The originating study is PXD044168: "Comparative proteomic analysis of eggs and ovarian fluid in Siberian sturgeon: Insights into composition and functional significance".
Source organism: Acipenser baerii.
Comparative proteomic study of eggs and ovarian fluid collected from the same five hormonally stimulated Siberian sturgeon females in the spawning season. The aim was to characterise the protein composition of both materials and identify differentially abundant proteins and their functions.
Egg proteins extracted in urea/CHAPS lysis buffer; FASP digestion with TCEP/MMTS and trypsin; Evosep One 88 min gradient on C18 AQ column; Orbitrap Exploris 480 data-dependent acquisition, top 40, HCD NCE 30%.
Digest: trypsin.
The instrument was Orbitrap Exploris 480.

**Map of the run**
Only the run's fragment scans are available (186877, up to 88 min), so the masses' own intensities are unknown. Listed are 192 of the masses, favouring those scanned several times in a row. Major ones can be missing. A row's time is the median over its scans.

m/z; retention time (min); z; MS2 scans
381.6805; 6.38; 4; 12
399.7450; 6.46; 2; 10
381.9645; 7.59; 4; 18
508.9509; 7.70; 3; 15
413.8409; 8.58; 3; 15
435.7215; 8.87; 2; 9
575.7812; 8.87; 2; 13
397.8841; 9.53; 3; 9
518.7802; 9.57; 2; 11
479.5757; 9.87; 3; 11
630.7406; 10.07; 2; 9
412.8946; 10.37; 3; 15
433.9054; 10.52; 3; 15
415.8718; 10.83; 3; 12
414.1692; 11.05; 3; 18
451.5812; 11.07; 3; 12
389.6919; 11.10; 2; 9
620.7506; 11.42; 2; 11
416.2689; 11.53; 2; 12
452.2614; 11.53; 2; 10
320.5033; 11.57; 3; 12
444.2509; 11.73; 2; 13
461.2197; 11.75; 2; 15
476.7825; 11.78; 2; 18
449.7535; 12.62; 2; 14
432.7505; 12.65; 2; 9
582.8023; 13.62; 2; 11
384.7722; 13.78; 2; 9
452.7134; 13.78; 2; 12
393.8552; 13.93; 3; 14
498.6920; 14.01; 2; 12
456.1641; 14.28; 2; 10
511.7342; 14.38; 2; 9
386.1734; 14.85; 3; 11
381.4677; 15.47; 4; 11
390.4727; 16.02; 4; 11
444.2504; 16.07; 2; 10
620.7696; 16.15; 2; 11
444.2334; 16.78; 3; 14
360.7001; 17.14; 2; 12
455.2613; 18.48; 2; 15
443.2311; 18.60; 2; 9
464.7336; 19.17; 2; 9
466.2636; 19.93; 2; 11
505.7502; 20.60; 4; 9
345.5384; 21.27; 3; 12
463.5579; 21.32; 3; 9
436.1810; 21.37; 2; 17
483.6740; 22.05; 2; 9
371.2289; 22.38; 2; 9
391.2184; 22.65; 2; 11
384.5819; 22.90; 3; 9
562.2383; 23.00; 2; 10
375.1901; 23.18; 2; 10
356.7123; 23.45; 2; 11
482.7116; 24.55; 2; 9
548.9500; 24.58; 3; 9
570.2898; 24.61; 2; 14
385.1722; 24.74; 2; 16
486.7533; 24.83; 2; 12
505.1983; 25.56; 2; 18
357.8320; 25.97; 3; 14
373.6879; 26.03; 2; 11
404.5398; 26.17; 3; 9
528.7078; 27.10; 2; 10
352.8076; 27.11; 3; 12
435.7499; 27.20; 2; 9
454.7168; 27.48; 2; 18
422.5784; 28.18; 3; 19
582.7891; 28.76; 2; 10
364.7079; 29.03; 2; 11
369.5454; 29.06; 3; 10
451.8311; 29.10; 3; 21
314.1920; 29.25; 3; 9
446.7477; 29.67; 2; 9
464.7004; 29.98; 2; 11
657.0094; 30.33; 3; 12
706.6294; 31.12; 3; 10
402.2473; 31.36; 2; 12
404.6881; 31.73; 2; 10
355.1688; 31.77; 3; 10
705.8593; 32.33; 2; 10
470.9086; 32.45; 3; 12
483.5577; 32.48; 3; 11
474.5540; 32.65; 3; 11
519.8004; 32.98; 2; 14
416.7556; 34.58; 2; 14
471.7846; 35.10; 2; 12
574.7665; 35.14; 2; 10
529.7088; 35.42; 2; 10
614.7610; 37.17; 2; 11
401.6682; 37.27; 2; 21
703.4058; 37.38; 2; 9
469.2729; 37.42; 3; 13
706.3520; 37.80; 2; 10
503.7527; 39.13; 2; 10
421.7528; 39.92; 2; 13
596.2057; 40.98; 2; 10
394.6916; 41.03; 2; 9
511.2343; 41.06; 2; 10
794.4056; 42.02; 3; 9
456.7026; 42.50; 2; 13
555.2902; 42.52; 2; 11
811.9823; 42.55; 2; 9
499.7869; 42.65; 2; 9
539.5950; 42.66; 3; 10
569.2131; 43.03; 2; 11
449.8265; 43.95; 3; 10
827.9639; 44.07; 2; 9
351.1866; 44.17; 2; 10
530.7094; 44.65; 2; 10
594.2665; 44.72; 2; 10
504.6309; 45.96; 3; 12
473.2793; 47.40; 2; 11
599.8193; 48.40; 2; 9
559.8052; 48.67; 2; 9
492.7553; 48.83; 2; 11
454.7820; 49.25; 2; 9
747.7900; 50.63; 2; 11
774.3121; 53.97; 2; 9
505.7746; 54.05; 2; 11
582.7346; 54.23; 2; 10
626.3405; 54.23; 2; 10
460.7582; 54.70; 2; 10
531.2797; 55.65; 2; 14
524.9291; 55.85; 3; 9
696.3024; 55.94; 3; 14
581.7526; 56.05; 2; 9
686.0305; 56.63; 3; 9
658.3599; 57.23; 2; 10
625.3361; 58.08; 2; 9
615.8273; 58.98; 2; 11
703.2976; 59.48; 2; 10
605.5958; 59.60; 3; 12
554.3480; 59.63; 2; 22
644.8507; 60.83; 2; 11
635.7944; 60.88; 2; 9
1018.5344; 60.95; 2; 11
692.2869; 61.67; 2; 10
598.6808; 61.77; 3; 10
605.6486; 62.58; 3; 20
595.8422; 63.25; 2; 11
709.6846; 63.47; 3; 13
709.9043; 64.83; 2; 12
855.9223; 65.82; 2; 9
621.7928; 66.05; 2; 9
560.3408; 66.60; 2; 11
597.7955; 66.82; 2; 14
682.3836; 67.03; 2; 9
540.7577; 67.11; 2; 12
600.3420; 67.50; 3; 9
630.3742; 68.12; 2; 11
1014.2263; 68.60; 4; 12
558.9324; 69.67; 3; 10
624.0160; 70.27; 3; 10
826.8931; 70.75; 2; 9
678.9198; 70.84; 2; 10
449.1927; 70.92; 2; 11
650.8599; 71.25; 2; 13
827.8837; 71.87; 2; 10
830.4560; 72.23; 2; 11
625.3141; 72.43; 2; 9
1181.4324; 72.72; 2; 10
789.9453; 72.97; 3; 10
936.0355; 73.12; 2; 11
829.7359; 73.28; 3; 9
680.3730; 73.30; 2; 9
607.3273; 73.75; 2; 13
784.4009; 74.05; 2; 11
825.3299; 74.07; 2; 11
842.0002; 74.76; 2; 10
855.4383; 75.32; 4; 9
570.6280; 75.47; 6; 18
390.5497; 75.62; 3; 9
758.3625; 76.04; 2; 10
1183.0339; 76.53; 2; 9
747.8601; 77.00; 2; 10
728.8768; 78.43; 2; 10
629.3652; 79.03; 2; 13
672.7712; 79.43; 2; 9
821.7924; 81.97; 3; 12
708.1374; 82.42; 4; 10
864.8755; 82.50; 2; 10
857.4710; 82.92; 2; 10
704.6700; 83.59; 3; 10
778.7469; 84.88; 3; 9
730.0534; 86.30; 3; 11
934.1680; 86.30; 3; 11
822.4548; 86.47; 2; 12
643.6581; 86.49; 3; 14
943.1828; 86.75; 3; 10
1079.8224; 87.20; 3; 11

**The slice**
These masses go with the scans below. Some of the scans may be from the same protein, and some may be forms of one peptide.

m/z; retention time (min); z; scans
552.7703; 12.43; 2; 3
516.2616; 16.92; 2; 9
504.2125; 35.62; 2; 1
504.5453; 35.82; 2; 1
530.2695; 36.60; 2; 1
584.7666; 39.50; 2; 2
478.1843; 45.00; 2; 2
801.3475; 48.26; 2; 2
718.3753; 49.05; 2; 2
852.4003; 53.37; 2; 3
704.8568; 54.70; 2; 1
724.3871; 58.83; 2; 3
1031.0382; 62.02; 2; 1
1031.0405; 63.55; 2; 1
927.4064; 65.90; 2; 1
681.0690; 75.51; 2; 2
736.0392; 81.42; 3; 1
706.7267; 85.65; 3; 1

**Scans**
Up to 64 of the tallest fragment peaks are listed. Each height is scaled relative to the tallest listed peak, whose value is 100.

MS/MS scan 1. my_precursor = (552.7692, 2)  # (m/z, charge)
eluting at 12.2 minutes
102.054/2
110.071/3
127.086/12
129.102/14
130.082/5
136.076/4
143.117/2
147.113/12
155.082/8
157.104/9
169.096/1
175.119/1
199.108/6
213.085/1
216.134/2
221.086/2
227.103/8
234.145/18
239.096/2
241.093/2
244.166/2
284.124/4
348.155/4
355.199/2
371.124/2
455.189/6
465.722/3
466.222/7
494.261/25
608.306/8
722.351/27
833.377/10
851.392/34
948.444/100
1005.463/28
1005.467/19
Explained peaks: 147.113: y1 +K; 234.145: y2 +S; 494.261: y4 +PY; 608.306: y5 +N; 722.351: y6 +N; 851.392: y7 +E; 948.444: y8 +P; 1005.463: y9 +G; 216.134: y2-H2O; 833.377: y7-H2O; 465.722: y8-H2O++; 129.102: a2; 127.086: int(GP-CO); 155.082: int(GP); 199.108: int(PE-CO); 227.103: int(PE); 284.124: int(GPE); 348.155: int(PYS); 455.189: int(PENN); 102.054: imm. E; 136.076: imm. Y
Best candidate: VGPENNPYSK [99%]

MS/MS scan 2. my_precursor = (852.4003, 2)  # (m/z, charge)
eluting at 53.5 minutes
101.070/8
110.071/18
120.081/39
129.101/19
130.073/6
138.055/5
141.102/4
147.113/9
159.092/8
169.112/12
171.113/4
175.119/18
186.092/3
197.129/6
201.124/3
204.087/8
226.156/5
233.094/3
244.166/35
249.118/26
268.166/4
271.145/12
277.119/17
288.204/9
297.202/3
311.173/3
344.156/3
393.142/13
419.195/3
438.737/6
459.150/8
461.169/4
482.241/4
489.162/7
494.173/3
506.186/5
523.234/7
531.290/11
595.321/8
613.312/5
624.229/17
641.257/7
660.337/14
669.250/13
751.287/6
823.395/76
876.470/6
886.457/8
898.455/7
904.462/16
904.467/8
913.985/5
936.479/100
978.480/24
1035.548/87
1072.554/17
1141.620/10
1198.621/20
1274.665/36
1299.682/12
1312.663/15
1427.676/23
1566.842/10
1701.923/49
Explained peaks: 175.119: y1 +R; 288.204: y2 +I; 531.290: y4 +NE; 660.337: y5 +E; 823.395: y6 +Y; 936.479: y7 +I; 1035.548: y8 +V; 1198.621: y9 +Y; 1312.663: y10 +N; 1427.676: y11 +D; 277.119: b2 +FE; 506.186: b4 +DN; 669.250: b5 +Y; 489.162: b4-NH3; 751.287: b6-NH3; 641.257: a5; 393.142: int(DNY); 120.081: imm. F
Best candidate: FEDNYVIYENEIR [99%]

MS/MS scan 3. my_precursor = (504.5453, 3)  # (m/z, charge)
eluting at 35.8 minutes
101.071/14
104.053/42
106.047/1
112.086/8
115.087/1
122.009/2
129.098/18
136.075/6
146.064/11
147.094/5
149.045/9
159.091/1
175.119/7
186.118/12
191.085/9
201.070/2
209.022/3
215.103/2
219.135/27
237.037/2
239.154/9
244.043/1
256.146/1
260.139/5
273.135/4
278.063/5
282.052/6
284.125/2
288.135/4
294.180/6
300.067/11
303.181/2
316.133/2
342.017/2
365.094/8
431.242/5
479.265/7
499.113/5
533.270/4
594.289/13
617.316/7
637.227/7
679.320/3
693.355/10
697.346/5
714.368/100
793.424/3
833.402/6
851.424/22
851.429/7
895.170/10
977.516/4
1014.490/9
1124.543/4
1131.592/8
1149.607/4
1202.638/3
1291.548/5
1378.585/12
Explained peaks: 175.119: y1 +R; 303.181: y2 +Q; 431.242: y3 +Q; 617.316: y4 +W; 714.368: y5 +P; 851.429: y6 +H; 1014.490: y7 +Y; 1291.548: y9 +C[Methylthio]Q; 1378.585: y10 +S; 697.346: y5-NH3; 201.070: b2-H2O; 191.085: a2; 237.037: int(SC[Methylthio]); 278.063: int(C[Methylthio]Q); 365.094: int(SC[Methylthio]Q); 101.071: imm. Q; 104.053: imm. M; 112.086: imm. R-NH3; 136.075: imm. Y; 159.091: imm. W
Best candidate: MSC[Methylthio]QYHPWQQR with an M+2 precursor [99%]

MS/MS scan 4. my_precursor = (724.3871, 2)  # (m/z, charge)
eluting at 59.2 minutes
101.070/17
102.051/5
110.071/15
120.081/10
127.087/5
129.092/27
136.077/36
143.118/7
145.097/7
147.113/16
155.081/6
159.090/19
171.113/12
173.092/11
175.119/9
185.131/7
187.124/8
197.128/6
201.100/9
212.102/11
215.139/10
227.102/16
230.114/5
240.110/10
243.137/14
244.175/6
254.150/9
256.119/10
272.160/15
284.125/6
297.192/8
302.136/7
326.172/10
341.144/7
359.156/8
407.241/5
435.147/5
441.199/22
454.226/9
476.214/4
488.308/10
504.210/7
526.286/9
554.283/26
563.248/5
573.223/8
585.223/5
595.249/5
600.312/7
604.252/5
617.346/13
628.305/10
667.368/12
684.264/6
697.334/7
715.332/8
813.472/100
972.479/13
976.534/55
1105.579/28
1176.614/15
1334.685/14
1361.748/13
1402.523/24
Explained peaks: 147.113: y1 +K; 488.308: y4 +DLI; 617.346: y5 +E; 813.472: y7 +PV; 407.241: y7++; 976.534: y8 +Y; 1105.579: y9 +E; 1176.614: y10 +A; 1334.685: y12 +GT; 171.113: b2 +IG; 272.160: b3 +T; 254.150: b3-H2O; 454.226: b5-H2O; 143.118: a2; 145.097: int(TA-CO); 155.081: int(TA-H2O); 173.092: int(TA); 197.128: int(PV); 212.102: int(GTA-H2O); 230.114: int(GTA); 284.125: int(TAE-H2O); 302.136: int(TAE); 326.172: int(PVE); 359.156: int(GTAE); 441.199: int(PVED); 554.283: int(PVEDL); 667.368: int(PVEDLI); 136.077: imm. Y
Best candidate: IGTAEYPVEDLIK [99%]

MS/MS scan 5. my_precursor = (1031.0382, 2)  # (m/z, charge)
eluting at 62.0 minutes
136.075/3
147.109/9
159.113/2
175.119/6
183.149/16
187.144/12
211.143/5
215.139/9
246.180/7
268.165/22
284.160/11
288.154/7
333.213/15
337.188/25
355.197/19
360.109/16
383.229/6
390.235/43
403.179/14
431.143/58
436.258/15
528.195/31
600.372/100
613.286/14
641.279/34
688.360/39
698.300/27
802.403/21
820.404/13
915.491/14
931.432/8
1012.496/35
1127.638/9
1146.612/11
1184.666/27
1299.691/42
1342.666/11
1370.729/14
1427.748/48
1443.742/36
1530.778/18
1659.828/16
Explained peaks: 175.119: y1 +R; 688.360: y6; 1299.691: y12; 1370.729: y13 +A; 1427.748: y14 +G; 1659.828: y16 +TM; 215.139: b2 +TI; 284.160: b3-H2O; 383.229: b4-H2O; 187.144: a2; 288.154: int(SVT)
Best candidate: TISVTMGANGVLLDPETVSR with an M+1 precursor [90%]

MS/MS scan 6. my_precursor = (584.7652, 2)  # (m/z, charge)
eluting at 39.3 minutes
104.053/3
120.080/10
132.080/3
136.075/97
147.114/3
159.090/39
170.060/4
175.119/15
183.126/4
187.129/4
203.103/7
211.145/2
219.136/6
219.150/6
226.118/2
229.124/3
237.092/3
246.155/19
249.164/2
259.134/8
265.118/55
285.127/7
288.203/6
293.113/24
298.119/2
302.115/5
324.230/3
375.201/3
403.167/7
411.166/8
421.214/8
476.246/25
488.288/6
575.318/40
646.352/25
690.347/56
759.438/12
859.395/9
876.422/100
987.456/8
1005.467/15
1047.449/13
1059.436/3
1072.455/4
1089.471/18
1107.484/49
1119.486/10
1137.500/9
Explained peaks: 175.119: y1 +R; 246.155: y2 +A; 375.201: y3 +E; 476.246: y4 +T; 575.318: y5 +V; 690.347: y6 +D; 876.422: y7 +W; 1005.467: y8 +E; 293.113: b2 +YE; 859.395: y7-NH3; 987.456: y8-H2O; 265.118: a2; 302.115: int(WD); 136.075: imm. Y; 159.090: imm. W
Best candidate: YEWDVTEAR [99%]

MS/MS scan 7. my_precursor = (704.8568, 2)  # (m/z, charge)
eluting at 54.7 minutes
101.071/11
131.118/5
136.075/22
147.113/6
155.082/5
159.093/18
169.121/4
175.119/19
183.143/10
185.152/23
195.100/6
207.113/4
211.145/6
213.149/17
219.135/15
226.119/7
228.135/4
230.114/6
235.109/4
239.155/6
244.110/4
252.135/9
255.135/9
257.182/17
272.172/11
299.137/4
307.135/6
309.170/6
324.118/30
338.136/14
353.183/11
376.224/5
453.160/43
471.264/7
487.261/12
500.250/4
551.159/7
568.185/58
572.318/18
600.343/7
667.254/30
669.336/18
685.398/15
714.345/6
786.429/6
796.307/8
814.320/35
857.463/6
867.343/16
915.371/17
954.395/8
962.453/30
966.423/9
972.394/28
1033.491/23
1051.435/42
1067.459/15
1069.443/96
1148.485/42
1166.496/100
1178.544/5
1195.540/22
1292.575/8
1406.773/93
Explained peaks: 175.119: y1 +R; 272.172: y2 +P; 471.264: y4 +AQ; 572.318: y5 +T; 685.398: y6 +L; 962.453: y8 +C[Methylthio]Q; 1033.491: y9 +A; 376.224: b3 +VLY; 1178.544: y10-H2O; 101.071: imm. Q; 136.075: imm. Y
Best candidate: VLYAC[Methylthio]QLTAQPR [90%]

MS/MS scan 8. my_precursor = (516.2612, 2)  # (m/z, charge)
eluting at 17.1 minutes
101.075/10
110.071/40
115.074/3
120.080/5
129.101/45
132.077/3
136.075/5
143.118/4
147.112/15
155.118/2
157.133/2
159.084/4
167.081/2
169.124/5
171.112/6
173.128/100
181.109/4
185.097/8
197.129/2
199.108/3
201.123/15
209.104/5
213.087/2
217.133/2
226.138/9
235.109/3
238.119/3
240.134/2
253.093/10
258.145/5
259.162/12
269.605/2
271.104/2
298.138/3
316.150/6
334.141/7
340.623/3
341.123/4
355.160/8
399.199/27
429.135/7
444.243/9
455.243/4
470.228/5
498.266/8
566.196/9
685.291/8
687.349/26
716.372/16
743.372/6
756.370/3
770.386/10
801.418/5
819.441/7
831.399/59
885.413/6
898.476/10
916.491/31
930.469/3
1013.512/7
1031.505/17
Explained peaks: 147.112: y1 +K; 399.199: y3 +HD; 498.266: y4 +V; 716.372: y6 +FA; 831.399: y7 +D; 930.469: y8 +V; 201.123: b2 +TV; 316.150: b3 +D; 770.386: b7; 885.413: b8 +D; 129.101: y1-H2O; 298.138: b3-H2O; 173.128: a2; 143.118: int(AV-CO); 171.112: int(AV); 253.093: int(HD); 334.141: int(DFA); 455.243: int(FAVH); 110.071: imm. H; 120.080: imm. F
Best candidate: TVDFAVHDK [99%]

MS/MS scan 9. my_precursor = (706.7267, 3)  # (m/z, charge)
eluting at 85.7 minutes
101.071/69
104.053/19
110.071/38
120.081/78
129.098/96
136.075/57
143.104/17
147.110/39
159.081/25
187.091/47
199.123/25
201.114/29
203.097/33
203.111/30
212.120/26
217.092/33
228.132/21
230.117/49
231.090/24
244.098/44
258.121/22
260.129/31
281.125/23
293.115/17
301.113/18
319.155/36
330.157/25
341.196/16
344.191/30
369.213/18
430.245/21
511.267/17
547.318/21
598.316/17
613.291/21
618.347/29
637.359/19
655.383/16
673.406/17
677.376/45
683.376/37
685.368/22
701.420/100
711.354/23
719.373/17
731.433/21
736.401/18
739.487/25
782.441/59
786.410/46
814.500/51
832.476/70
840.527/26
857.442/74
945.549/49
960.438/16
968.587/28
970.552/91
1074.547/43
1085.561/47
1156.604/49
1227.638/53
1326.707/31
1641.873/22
Explained peaks: 147.110: y1 +K; 618.347: y6; 731.433: y7 +L; 832.476: y8 +T; 945.549: y9 +I; 683.376: b8; 782.441: b9 +V; 1074.547: b11 +YE; 136.075: imm. Y
Best candidate: VPLSSAGAVYEVITLEGITAK [90%]
Probable second peptide in the scan: ADQDTMQVAADIATSSHVQK (3+), giving 786.410: y7; 857.442: y8; 1085.561: y10; 1227.638: y12; 1326.707: y13

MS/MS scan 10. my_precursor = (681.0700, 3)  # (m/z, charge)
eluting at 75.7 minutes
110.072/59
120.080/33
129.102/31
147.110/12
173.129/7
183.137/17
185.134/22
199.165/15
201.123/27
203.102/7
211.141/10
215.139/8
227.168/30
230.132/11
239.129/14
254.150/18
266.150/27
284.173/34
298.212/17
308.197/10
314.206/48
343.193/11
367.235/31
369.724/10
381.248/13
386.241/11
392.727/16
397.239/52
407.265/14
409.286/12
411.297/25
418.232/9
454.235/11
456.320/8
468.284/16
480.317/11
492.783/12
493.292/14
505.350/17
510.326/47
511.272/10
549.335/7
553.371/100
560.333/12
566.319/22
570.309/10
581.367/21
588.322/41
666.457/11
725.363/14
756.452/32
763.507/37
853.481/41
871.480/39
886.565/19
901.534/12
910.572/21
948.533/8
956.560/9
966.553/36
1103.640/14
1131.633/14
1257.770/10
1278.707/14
Explained peaks: 147.110: y1 +K; 456.320: y4 +PIV; 553.371: y5 +P; 666.457: y6 +L; 763.507: y7 +P; 910.572: y8 +F; 1257.770: y11 +SLF; 588.322: b5; 343.193: b6++ +P; 392.727: b7++ +V; 871.480: b8 +S; 492.783: b9++ +L; 1131.633: b10 +F; 566.319: b10++; 1278.707: b11 +F; 129.102: y1-H2O; 570.309: b5-H2O; 853.481: b8-H2O; 966.553: b9-H2O; 560.333: a5; 1103.640: a10; 173.129: int(TV-CO); 201.123: int(TV); 308.197: int(PLP); 314.206: int(TVI); 407.265: int(PPIV); 110.072: imm. H; 120.080: imm. F
Best candidate: HTVIHPVSLFFPLPPIVK [99%]

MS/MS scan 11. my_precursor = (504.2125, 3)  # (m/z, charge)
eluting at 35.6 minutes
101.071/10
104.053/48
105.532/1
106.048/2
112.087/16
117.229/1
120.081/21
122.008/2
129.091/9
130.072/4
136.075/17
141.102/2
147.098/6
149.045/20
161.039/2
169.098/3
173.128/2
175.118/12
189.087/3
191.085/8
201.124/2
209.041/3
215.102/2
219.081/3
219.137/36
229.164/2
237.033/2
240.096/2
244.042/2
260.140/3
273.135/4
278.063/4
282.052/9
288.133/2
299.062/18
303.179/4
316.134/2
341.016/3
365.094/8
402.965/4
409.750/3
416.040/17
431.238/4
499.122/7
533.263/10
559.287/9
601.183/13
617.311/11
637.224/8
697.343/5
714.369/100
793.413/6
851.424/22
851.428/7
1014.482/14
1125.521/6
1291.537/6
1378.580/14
Explained peaks: 175.118: y1 +R; 303.179: y2 +Q; 431.238: y3 +Q; 617.311: y4 +W; 714.369: y5 +P; 851.428: y6 +H; 1014.482: y7 +Y; 1291.537: y9 +C[Methylthio]Q; 1378.580: y10 +S; 219.081: b2 +MS; 697.343: y5-NH3; 1125.521: y8-NH3; 191.085: a2; 278.063: int(C[Methylthio]Q); 365.094: int(SC[Methylthio]Q); 101.071: imm. Q; 104.053: imm. M; 112.087: imm. R-NH3; 136.075: imm. Y
Best candidate: MSC[Methylthio]QYHPWQQR with an M+1 precursor [99%]

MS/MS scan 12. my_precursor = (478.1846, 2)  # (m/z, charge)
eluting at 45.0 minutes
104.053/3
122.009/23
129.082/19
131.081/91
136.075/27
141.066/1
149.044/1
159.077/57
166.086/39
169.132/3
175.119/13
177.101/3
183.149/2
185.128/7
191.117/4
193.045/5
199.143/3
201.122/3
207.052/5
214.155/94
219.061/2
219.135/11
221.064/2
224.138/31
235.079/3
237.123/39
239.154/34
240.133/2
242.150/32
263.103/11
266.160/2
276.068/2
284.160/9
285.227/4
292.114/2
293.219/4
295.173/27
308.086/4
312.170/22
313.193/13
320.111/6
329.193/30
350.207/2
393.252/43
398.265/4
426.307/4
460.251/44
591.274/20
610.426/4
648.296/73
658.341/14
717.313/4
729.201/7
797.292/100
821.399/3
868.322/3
Explained peaks: 175.119: y1 +R; 329.193: y3 +PG; 591.274: y5 +IC[Methylthio]; 648.296: y6 +G; 797.292: y7 +C[Methylthio]; 868.322: y8 +A; 159.077: b2 +SA; 312.170: y3-NH3; 141.066: b2-H2O; 131.081: a2; 320.111: int(C[Methylthio]GI)
Best candidate: SAC[Methylthio]GIC[Methylthio]PGR [99%]

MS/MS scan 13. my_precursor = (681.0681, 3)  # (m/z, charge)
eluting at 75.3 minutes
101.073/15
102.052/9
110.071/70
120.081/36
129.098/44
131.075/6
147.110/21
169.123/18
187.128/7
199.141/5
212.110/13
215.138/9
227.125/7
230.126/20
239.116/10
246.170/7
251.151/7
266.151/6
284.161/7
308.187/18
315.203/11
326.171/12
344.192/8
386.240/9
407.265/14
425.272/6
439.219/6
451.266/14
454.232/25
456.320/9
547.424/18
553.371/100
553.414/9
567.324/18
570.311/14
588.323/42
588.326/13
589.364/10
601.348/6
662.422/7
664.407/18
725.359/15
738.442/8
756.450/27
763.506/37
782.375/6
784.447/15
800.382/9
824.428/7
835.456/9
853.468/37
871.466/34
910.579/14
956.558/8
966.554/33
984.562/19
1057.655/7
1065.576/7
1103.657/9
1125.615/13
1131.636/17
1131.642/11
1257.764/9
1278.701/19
Same precursor as scan 10 and at about the same time. Recurring here: scan 10's b10, b11, y1, y4, y5, y7, y8 and y11.
Explained peaks: 147.110: y1 +K; 456.320: y4 +PIV; 553.371: y5 +P; 763.506: y7 +PL; 910.579: y8 +F; 1057.655: y9 +F; 1257.764: y11 +SL; 239.116: b2 +HT; 451.266: b4 +VI; 588.326: b5 +H; 784.447: b7 +PV; 984.562: b9 +SL; 1131.636: b10 +F; 1278.701: b11 +F; 570.311: b5-H2O; 853.468: b8-H2O; 966.554: b9-H2O; 756.450: a7; 251.151: int(IH); 266.151: int(PVS-H2O); 284.161: int(PVS); 407.265: int(PPIV); 110.071: imm. H; 120.081: imm. F
Best candidate: HTVIHPVSLFFPLPPIVK [99%]

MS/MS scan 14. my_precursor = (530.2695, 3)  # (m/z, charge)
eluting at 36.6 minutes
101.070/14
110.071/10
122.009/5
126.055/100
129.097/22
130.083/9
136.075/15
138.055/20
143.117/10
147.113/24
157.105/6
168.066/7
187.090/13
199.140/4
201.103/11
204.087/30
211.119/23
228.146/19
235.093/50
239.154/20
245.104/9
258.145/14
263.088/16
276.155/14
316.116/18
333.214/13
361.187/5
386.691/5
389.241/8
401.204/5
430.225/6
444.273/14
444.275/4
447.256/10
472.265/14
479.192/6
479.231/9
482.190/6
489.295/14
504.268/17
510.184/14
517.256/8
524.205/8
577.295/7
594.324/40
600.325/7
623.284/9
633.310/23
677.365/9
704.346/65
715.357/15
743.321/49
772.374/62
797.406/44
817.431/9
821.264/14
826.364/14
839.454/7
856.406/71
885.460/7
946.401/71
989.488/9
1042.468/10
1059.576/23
Explained peaks: 147.113: y1 +K; 276.155: y2 +E; 389.241: y3 +I; 504.268: y4 +D; 633.310: y5 +E; 704.346: y6 +A; 817.431: y7 +L; 989.488: y9 +DG; 228.146: b2 +AR; 472.265: b4 +PF; 600.325: b5 +Q; 715.357: b6 +D; 772.374: b7 +G; 386.691: b7++; 885.460: b8 +L; 258.145: y2-H2O; 211.119: b2-NH3; 444.273: a4; 316.116: int(AED); 101.070: imm. Q
Best candidate: ARPFQDGLAEDIEK [99%]

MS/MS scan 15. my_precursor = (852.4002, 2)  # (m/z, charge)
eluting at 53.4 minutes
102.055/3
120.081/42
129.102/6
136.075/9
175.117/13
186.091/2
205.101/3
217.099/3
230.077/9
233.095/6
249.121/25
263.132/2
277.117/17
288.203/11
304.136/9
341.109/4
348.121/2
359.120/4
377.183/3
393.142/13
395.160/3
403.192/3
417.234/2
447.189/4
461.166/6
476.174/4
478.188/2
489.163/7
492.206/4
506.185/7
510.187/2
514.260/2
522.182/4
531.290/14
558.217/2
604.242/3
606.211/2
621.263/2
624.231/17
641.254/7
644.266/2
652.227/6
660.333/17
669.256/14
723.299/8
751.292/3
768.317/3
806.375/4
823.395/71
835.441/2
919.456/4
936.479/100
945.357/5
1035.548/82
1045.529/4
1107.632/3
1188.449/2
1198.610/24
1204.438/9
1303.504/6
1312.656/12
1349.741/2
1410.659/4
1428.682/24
The same precursor as scan 2 and at about the same time. The peaks in common include scan 2's y2, y4, y5, y6, y7, y8, y9 and y10.
Explained peaks: 175.117: y1 +R; 288.203: y2 +I; 531.290: y4 +NE; 660.333: y5 +E; 823.395: y6 +Y; 936.479: y7 +I; 1035.548: y8 +V; 1198.610: y9 +Y; 1312.656: y10 +N; 277.117: b2 +FE; 506.185: b4 +DN; 669.256: b5 +Y; 768.317: b6 +V; 514.260: y4-NH3; 806.375: y6-NH3; 403.192: y6-H2O++; 919.456: y7-NH3; 1410.659: y11-NH3; 489.163: b4-NH3; 652.227: b5-NH3; 751.292: b6-NH3; 249.121: a2; 641.254: a5; 230.077: int(DN); 341.109: int(EDN-H2O); 359.120: int(EDN); 377.183: int(NYV); 393.142: int(DNY); 492.206: int(DNYV); 522.182: int(EDNY); 102.055: imm. E; 120.081: imm. F; 136.075: imm. Y
Best candidate: FEDNYVIYENEIR [99%]

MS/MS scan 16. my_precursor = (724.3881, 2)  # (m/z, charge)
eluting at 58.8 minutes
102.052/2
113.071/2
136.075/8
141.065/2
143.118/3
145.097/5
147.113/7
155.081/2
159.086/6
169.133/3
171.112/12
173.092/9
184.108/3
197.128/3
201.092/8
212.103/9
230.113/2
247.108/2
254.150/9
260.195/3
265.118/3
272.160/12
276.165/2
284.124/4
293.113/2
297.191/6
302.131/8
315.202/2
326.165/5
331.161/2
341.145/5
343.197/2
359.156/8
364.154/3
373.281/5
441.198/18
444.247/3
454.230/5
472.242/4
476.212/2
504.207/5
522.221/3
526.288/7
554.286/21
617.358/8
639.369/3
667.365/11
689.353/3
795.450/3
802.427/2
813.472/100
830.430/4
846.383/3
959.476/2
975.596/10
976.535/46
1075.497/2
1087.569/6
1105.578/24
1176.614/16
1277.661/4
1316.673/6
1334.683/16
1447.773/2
Same precursor as scan 4 and at about the same time. The peaks in common include that scan's b2, b3, y1, y7, y8, y9, y10 and y12.
Explained peaks: 147.113: y1 +K; 260.195: y2 +I; 373.281: y3 +L; 813.472: y7; 976.535: y8 +Y; 1105.578: y9 +E; 1176.614: y10 +A; 1277.661: y11 +T; 1334.683: y12 +G; 171.112: b2 +IG; 272.160: b3 +T; 343.197: b4 +A; 472.242: b5 +E; 1075.497: b10; 1087.569: y9-H2O; 1316.673: y12-H2O; 254.150: b3-H2O; 454.230: b5-H2O; 143.118: a2; 315.202: a4; 444.247: a5; 1447.773: precursor; 145.097: int(TA-CO); 155.081: int(TA-H2O); 169.133: int(PV-CO); 173.092: int(TA); 197.128: int(PV); 212.103: int(GTA-H2O); 230.113: int(GTA); 265.118: int(EY-CO); 293.113: int(EY); 359.156: int(GTAE); 441.198: int(PVED); 554.286: int(PVEDL); 667.365: int(PVEDLI); 136.075: imm. Y
Best candidate: IGTAEYPVEDLIK [99%]

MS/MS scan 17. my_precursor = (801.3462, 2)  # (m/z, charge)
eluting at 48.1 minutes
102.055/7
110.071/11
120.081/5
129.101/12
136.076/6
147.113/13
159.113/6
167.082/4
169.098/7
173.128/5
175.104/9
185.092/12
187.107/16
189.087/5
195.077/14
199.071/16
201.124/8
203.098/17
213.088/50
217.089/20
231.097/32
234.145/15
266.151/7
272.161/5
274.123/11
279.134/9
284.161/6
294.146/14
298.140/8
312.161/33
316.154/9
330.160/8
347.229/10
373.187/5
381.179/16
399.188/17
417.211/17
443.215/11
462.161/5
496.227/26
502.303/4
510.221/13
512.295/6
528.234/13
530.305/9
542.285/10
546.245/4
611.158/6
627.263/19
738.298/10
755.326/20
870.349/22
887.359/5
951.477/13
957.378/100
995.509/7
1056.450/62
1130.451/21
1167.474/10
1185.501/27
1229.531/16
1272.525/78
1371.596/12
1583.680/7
Explained peaks: 147.113: y1 +K; 234.145: y2 +S; 347.229: y3 +L; 496.227: y4 +C[Methylthio]; 627.263: y5 +M; 755.326: y6 +Q; 870.349: y7 +D; 957.378: y8 +S; 1056.450: y9 +V; 1185.501: y10 +E; 1272.525: y11 +S; 1371.596: y12 +V; 231.097: b2 +ET; 330.160: b3 +V; 546.245: b5 +SE; 129.101: y1-H2O; 738.298: y6-NH3; 1167.474: y10-H2O; 213.088: b2-H2O; 312.161: b3-H2O; 399.188: b4-H2O; 528.234: b5-H2O; 102.055: a1; 159.113: int(VS-CO); 169.098: int(VS-H2O); 173.128: int(TV-CO); 187.107: int(VS); 201.124: int(TV); 462.161: int(SDQM)
Best candidate: ETVSEVSDQMC[Methylthio]LSK [99%]

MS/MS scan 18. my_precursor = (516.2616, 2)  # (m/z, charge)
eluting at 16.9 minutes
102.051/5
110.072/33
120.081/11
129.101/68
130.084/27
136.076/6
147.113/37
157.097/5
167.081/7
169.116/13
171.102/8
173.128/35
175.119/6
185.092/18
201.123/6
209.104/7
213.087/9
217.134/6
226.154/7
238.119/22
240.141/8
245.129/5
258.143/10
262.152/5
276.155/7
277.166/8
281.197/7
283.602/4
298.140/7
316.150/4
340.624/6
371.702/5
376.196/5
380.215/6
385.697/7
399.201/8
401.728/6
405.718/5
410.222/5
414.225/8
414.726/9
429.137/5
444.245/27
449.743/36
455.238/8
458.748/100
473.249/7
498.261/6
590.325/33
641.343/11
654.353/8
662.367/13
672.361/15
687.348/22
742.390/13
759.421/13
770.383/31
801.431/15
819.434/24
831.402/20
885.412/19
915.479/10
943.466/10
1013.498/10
Same precursor as scan 8 and at about the same time. The peaks in common include that scan's b2, b3, b7, b8, y1, y3, y4 and y7.
Explained peaks: 147.113: y1 +K; 399.201: y3 +HD; 498.261: y4 +V; 831.402: y7 +DFA; 201.123: b2 +TV; 316.150: b3 +D; 770.383: b7; 385.697: b7++; 885.412: b8 +D; 129.101: y1-H2O; 130.084: y1-NH3; 276.155: y5-H2O++; 298.140: b3-H2O; 173.128: a2; 742.390: a7; 455.238: int(FAVH); 110.072: imm. H; 120.081: imm. F
Best candidate: TVDFAVHDK [99%]

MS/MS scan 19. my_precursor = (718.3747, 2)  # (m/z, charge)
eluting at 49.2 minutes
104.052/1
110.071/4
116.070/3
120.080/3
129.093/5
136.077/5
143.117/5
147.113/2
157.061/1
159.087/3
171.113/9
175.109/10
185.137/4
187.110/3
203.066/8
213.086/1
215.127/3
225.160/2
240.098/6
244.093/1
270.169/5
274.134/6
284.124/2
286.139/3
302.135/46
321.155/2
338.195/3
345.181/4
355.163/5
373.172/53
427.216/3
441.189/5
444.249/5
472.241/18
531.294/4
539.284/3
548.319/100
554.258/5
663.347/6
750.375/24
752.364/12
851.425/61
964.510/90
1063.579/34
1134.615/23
Explained peaks: 548.319: y4; 663.347: y5 +D; 750.375: y6 +S; 851.425: y7 +T; 964.510: y8 +I; 1063.579: y9 +V; 1134.615: y10 +A; 203.066: b2 +SD; 302.135: b3 +V; 373.172: b4 +A; 472.241: b5 +V; 321.155: y2-NH3; 531.294: y4-NH3; 284.124: b3-H2O; 355.163: b4-H2O; 444.249: a5; 143.117: int(VA-CO); 171.113: int(VA); 213.086: int(DP); 286.139: int(DVA); 136.077: imm. Y
Best candidate: SDVAVITSDPLYR [99%]

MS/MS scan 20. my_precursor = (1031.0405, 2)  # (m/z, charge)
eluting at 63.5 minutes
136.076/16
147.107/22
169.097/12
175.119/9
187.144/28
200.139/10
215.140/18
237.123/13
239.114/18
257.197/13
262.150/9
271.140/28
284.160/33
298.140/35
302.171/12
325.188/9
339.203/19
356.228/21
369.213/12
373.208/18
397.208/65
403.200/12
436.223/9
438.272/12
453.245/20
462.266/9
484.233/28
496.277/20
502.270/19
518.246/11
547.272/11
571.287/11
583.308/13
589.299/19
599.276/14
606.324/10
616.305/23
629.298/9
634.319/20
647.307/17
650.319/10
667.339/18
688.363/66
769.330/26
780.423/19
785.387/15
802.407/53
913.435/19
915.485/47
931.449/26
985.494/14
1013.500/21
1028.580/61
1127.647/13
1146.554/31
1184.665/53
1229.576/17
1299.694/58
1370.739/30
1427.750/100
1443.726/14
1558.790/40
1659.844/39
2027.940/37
Explained peaks: 175.119: y1 +R; 262.150: y2 +S; 462.266: y4 +TV; 688.363: y6 +PE; 1299.694: y12; 1370.739: y13 +A; 1427.750: y14 +G; 1558.790: y15 +M; 1659.844: y16 +T; 215.140: b2 +TI; 302.171: b3 +S; 785.387: y7-H2O; 284.160: b3-H2O; 1013.500: b11-H2O; 187.144: a2; 271.140: int(NGV)
Best candidate: TISVTMGANGVLLDPETVSR with an M+1 precursor [99%]

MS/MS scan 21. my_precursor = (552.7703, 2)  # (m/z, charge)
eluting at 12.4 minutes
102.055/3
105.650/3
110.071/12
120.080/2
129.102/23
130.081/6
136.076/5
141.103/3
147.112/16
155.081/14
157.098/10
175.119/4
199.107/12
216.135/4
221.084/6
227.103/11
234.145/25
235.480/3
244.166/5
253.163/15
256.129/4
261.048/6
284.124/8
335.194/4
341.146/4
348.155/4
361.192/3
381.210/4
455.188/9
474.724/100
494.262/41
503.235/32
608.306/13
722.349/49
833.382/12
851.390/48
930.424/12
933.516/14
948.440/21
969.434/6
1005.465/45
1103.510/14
The same precursor as scan 1 and at about the same time. Recurring here: that scan's y1, y2, y4, y5, y6, y7, y8 and y9.
Explained peaks: 147.112: y1 +K; 234.145: y2 +S; 494.262: y4 +PY; 608.306: y5 +N; 722.349: y6 +N; 851.390: y7 +E; 948.440: y8 +P; 474.724: y8++; 1005.465: y9 +G; 503.235: y9++; 157.098: b2 +VG; 216.135: y2-H2O; 833.382: y7-H2O; 930.424: y8-H2O; 129.102: a2; 155.081: int(GP); 199.107: int(PE-CO); 227.103: int(PE); 284.124: int(GPE); 341.146: int(PEN); 348.155: int(PYS); 455.188: int(PENN); 102.055: imm. E; 136.076: imm. Y
Best candidate: VGPENNPYSK [99%]

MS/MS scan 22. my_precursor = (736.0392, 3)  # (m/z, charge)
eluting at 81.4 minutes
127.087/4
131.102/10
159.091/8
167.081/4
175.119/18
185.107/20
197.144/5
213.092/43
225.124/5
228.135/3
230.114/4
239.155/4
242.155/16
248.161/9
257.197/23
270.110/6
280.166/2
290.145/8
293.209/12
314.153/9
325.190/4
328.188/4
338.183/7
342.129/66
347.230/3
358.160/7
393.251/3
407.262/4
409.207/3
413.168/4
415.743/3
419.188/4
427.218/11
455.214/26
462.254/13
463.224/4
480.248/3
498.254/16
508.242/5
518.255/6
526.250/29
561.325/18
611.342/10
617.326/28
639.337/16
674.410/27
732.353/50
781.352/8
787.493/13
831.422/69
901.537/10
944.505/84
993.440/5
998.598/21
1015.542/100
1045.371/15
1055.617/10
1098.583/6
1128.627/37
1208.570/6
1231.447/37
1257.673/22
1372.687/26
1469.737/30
Explained peaks: 248.161: y2 +TK; 347.230: y3 +V; 462.254: y4 +D; 561.325: y5 +V; 674.410: y6 +L; 787.493: y7 +L; 901.537: y8 +N; 998.598: y9 +P; 1055.617: y10 +G; 781.352: b6; 993.440: b8 +PD; 159.091: imm. W
Best candidate: KIWC[Methylthio]FGPDGTGPNLLVDVTK [90%]

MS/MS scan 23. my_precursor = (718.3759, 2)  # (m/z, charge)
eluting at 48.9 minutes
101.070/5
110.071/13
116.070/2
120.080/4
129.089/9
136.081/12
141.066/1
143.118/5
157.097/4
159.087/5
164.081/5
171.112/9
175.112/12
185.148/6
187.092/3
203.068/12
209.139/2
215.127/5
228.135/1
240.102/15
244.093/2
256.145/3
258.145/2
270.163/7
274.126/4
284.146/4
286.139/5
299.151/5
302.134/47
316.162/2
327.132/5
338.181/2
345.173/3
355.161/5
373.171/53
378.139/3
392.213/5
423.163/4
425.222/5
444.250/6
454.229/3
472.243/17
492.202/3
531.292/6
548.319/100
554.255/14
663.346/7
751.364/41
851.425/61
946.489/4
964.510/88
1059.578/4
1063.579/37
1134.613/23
The same precursor as scan 19 and at about the same time. The peaks in common include scan 19's b4, b5, y4, y5, y7, y8, y9 and y10.
Explained peaks: 338.181: y2 +YR; 548.319: y4 +PL; 663.346: y5 +D; 851.425: y7 +TS; 964.510: y8 +I; 1063.579: y9 +V; 1134.613: y10 +A; 203.068: b2 +SD; 302.134: b3 +V; 373.171: b4 +A; 472.243: b5 +V; 531.292: y4-NH3; 355.161: b4-H2O; 454.229: b5-H2O; 143.118: int(VA-CO); 171.112: int(VA); 286.139: int(DVA)
Best candidate: SDVAVITSDPLYR [99%]

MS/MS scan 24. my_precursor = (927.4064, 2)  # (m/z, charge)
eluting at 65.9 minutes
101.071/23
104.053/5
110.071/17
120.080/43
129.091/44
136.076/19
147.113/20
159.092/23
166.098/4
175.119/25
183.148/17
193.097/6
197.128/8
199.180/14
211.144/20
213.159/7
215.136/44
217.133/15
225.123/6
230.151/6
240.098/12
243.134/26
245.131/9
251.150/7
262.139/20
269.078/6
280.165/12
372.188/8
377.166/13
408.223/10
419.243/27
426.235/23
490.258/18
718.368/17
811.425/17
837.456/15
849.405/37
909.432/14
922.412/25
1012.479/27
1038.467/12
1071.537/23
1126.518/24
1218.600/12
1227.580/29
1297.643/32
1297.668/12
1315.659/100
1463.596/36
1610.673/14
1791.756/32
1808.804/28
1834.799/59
Explained peaks: 175.119: y1 +R; 490.258: y4 +SVE; 718.368: y6 +EV; 849.405: y7 +M; 1012.479: y8 +Y; 1126.518: y9 +N; 1227.580: y10 +T; 1463.596: y12 +C[Methylthio]S; 1610.673: y13 +F; 243.134: b2 +EI; 225.123: b2-H2O; 372.188: b3-H2O; 215.136: a2; 104.053: imm. M; 120.080: imm. F; 136.076: imm. Y
Best candidate: EIFC[Methylthio]STNYMEVSVER with an M+1 precursor [90%]

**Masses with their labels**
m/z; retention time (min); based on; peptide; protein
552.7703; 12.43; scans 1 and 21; VGPENNPYSK; ZP4
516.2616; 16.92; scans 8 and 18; TVDFAVHDK; ZP4
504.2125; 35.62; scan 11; MSC[Methylthio]QYHPWQQR with an M+1 precursor; ZP4
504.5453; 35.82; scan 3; MSC[Methylthio]QYHPWQQR with an M+2 precursor; ZP4
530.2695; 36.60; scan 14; ARPFQDGLAEDIEK; EEF2
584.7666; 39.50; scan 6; YEWDVTEAR; EEF2
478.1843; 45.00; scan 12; SAC[Methylthio]GIC[Methylthio]PGR; Large ribosomal subunit protein eL34 (A0A444UM54)
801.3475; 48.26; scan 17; ETVSEVSDQMC[Methylthio]LSK; EEF2
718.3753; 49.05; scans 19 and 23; SDVAVITSDPLYR; ZP4
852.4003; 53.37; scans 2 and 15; FEDNYVIYENEIR; ZP4
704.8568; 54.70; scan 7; VLYAC[Methylthio]QLTAQPR; EEF2
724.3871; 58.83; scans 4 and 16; IGTAEYPVEDLIK; ZP4
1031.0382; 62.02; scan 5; TISVTMGANGVLLDPETVSR with an M+1 precursor; ZP4
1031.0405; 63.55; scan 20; TISVTMGANGVLLDPETVSR with an M+1 precursor; ZP4
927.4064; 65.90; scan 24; EIFC[Methylthio]STNYMEVSVER with an M+1 precursor; ZP4
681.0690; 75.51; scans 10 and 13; HTVIHPVSLFFPLPPIVK; ZP4
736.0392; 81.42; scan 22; KIWC[Methylthio]FGPDGTGPNLLVDVTK; EEF2
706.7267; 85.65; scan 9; VPLSSAGAVYEVITLEGITAK; ZP4

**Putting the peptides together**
- Scans 1, 2, 3, 4, 5, 8, 9, 10, 11, 13, 15, 16, 18, 19, 20, 21, 23 and 24: 10 peptides of Zona pellucida sperm-binding protein 2-like (ZP4, A0AAD8G9N8, Acipenser oxyrinchus). These scans cover residues 53-61, 129-154, 292-311, 369-386, 414-426, 475-484, 554-574, 660-672 and 680-692 of its 957 residues.
- Scans 6, 7, 14, 17 and 22: 5 peptides of Elongation factor 2 (EEF2, A0AAD8FPS4, Acipenser oxyrinchus). These scans cover residues 581-594, 606-619, 639-667 and 728-739 of its 858 residues.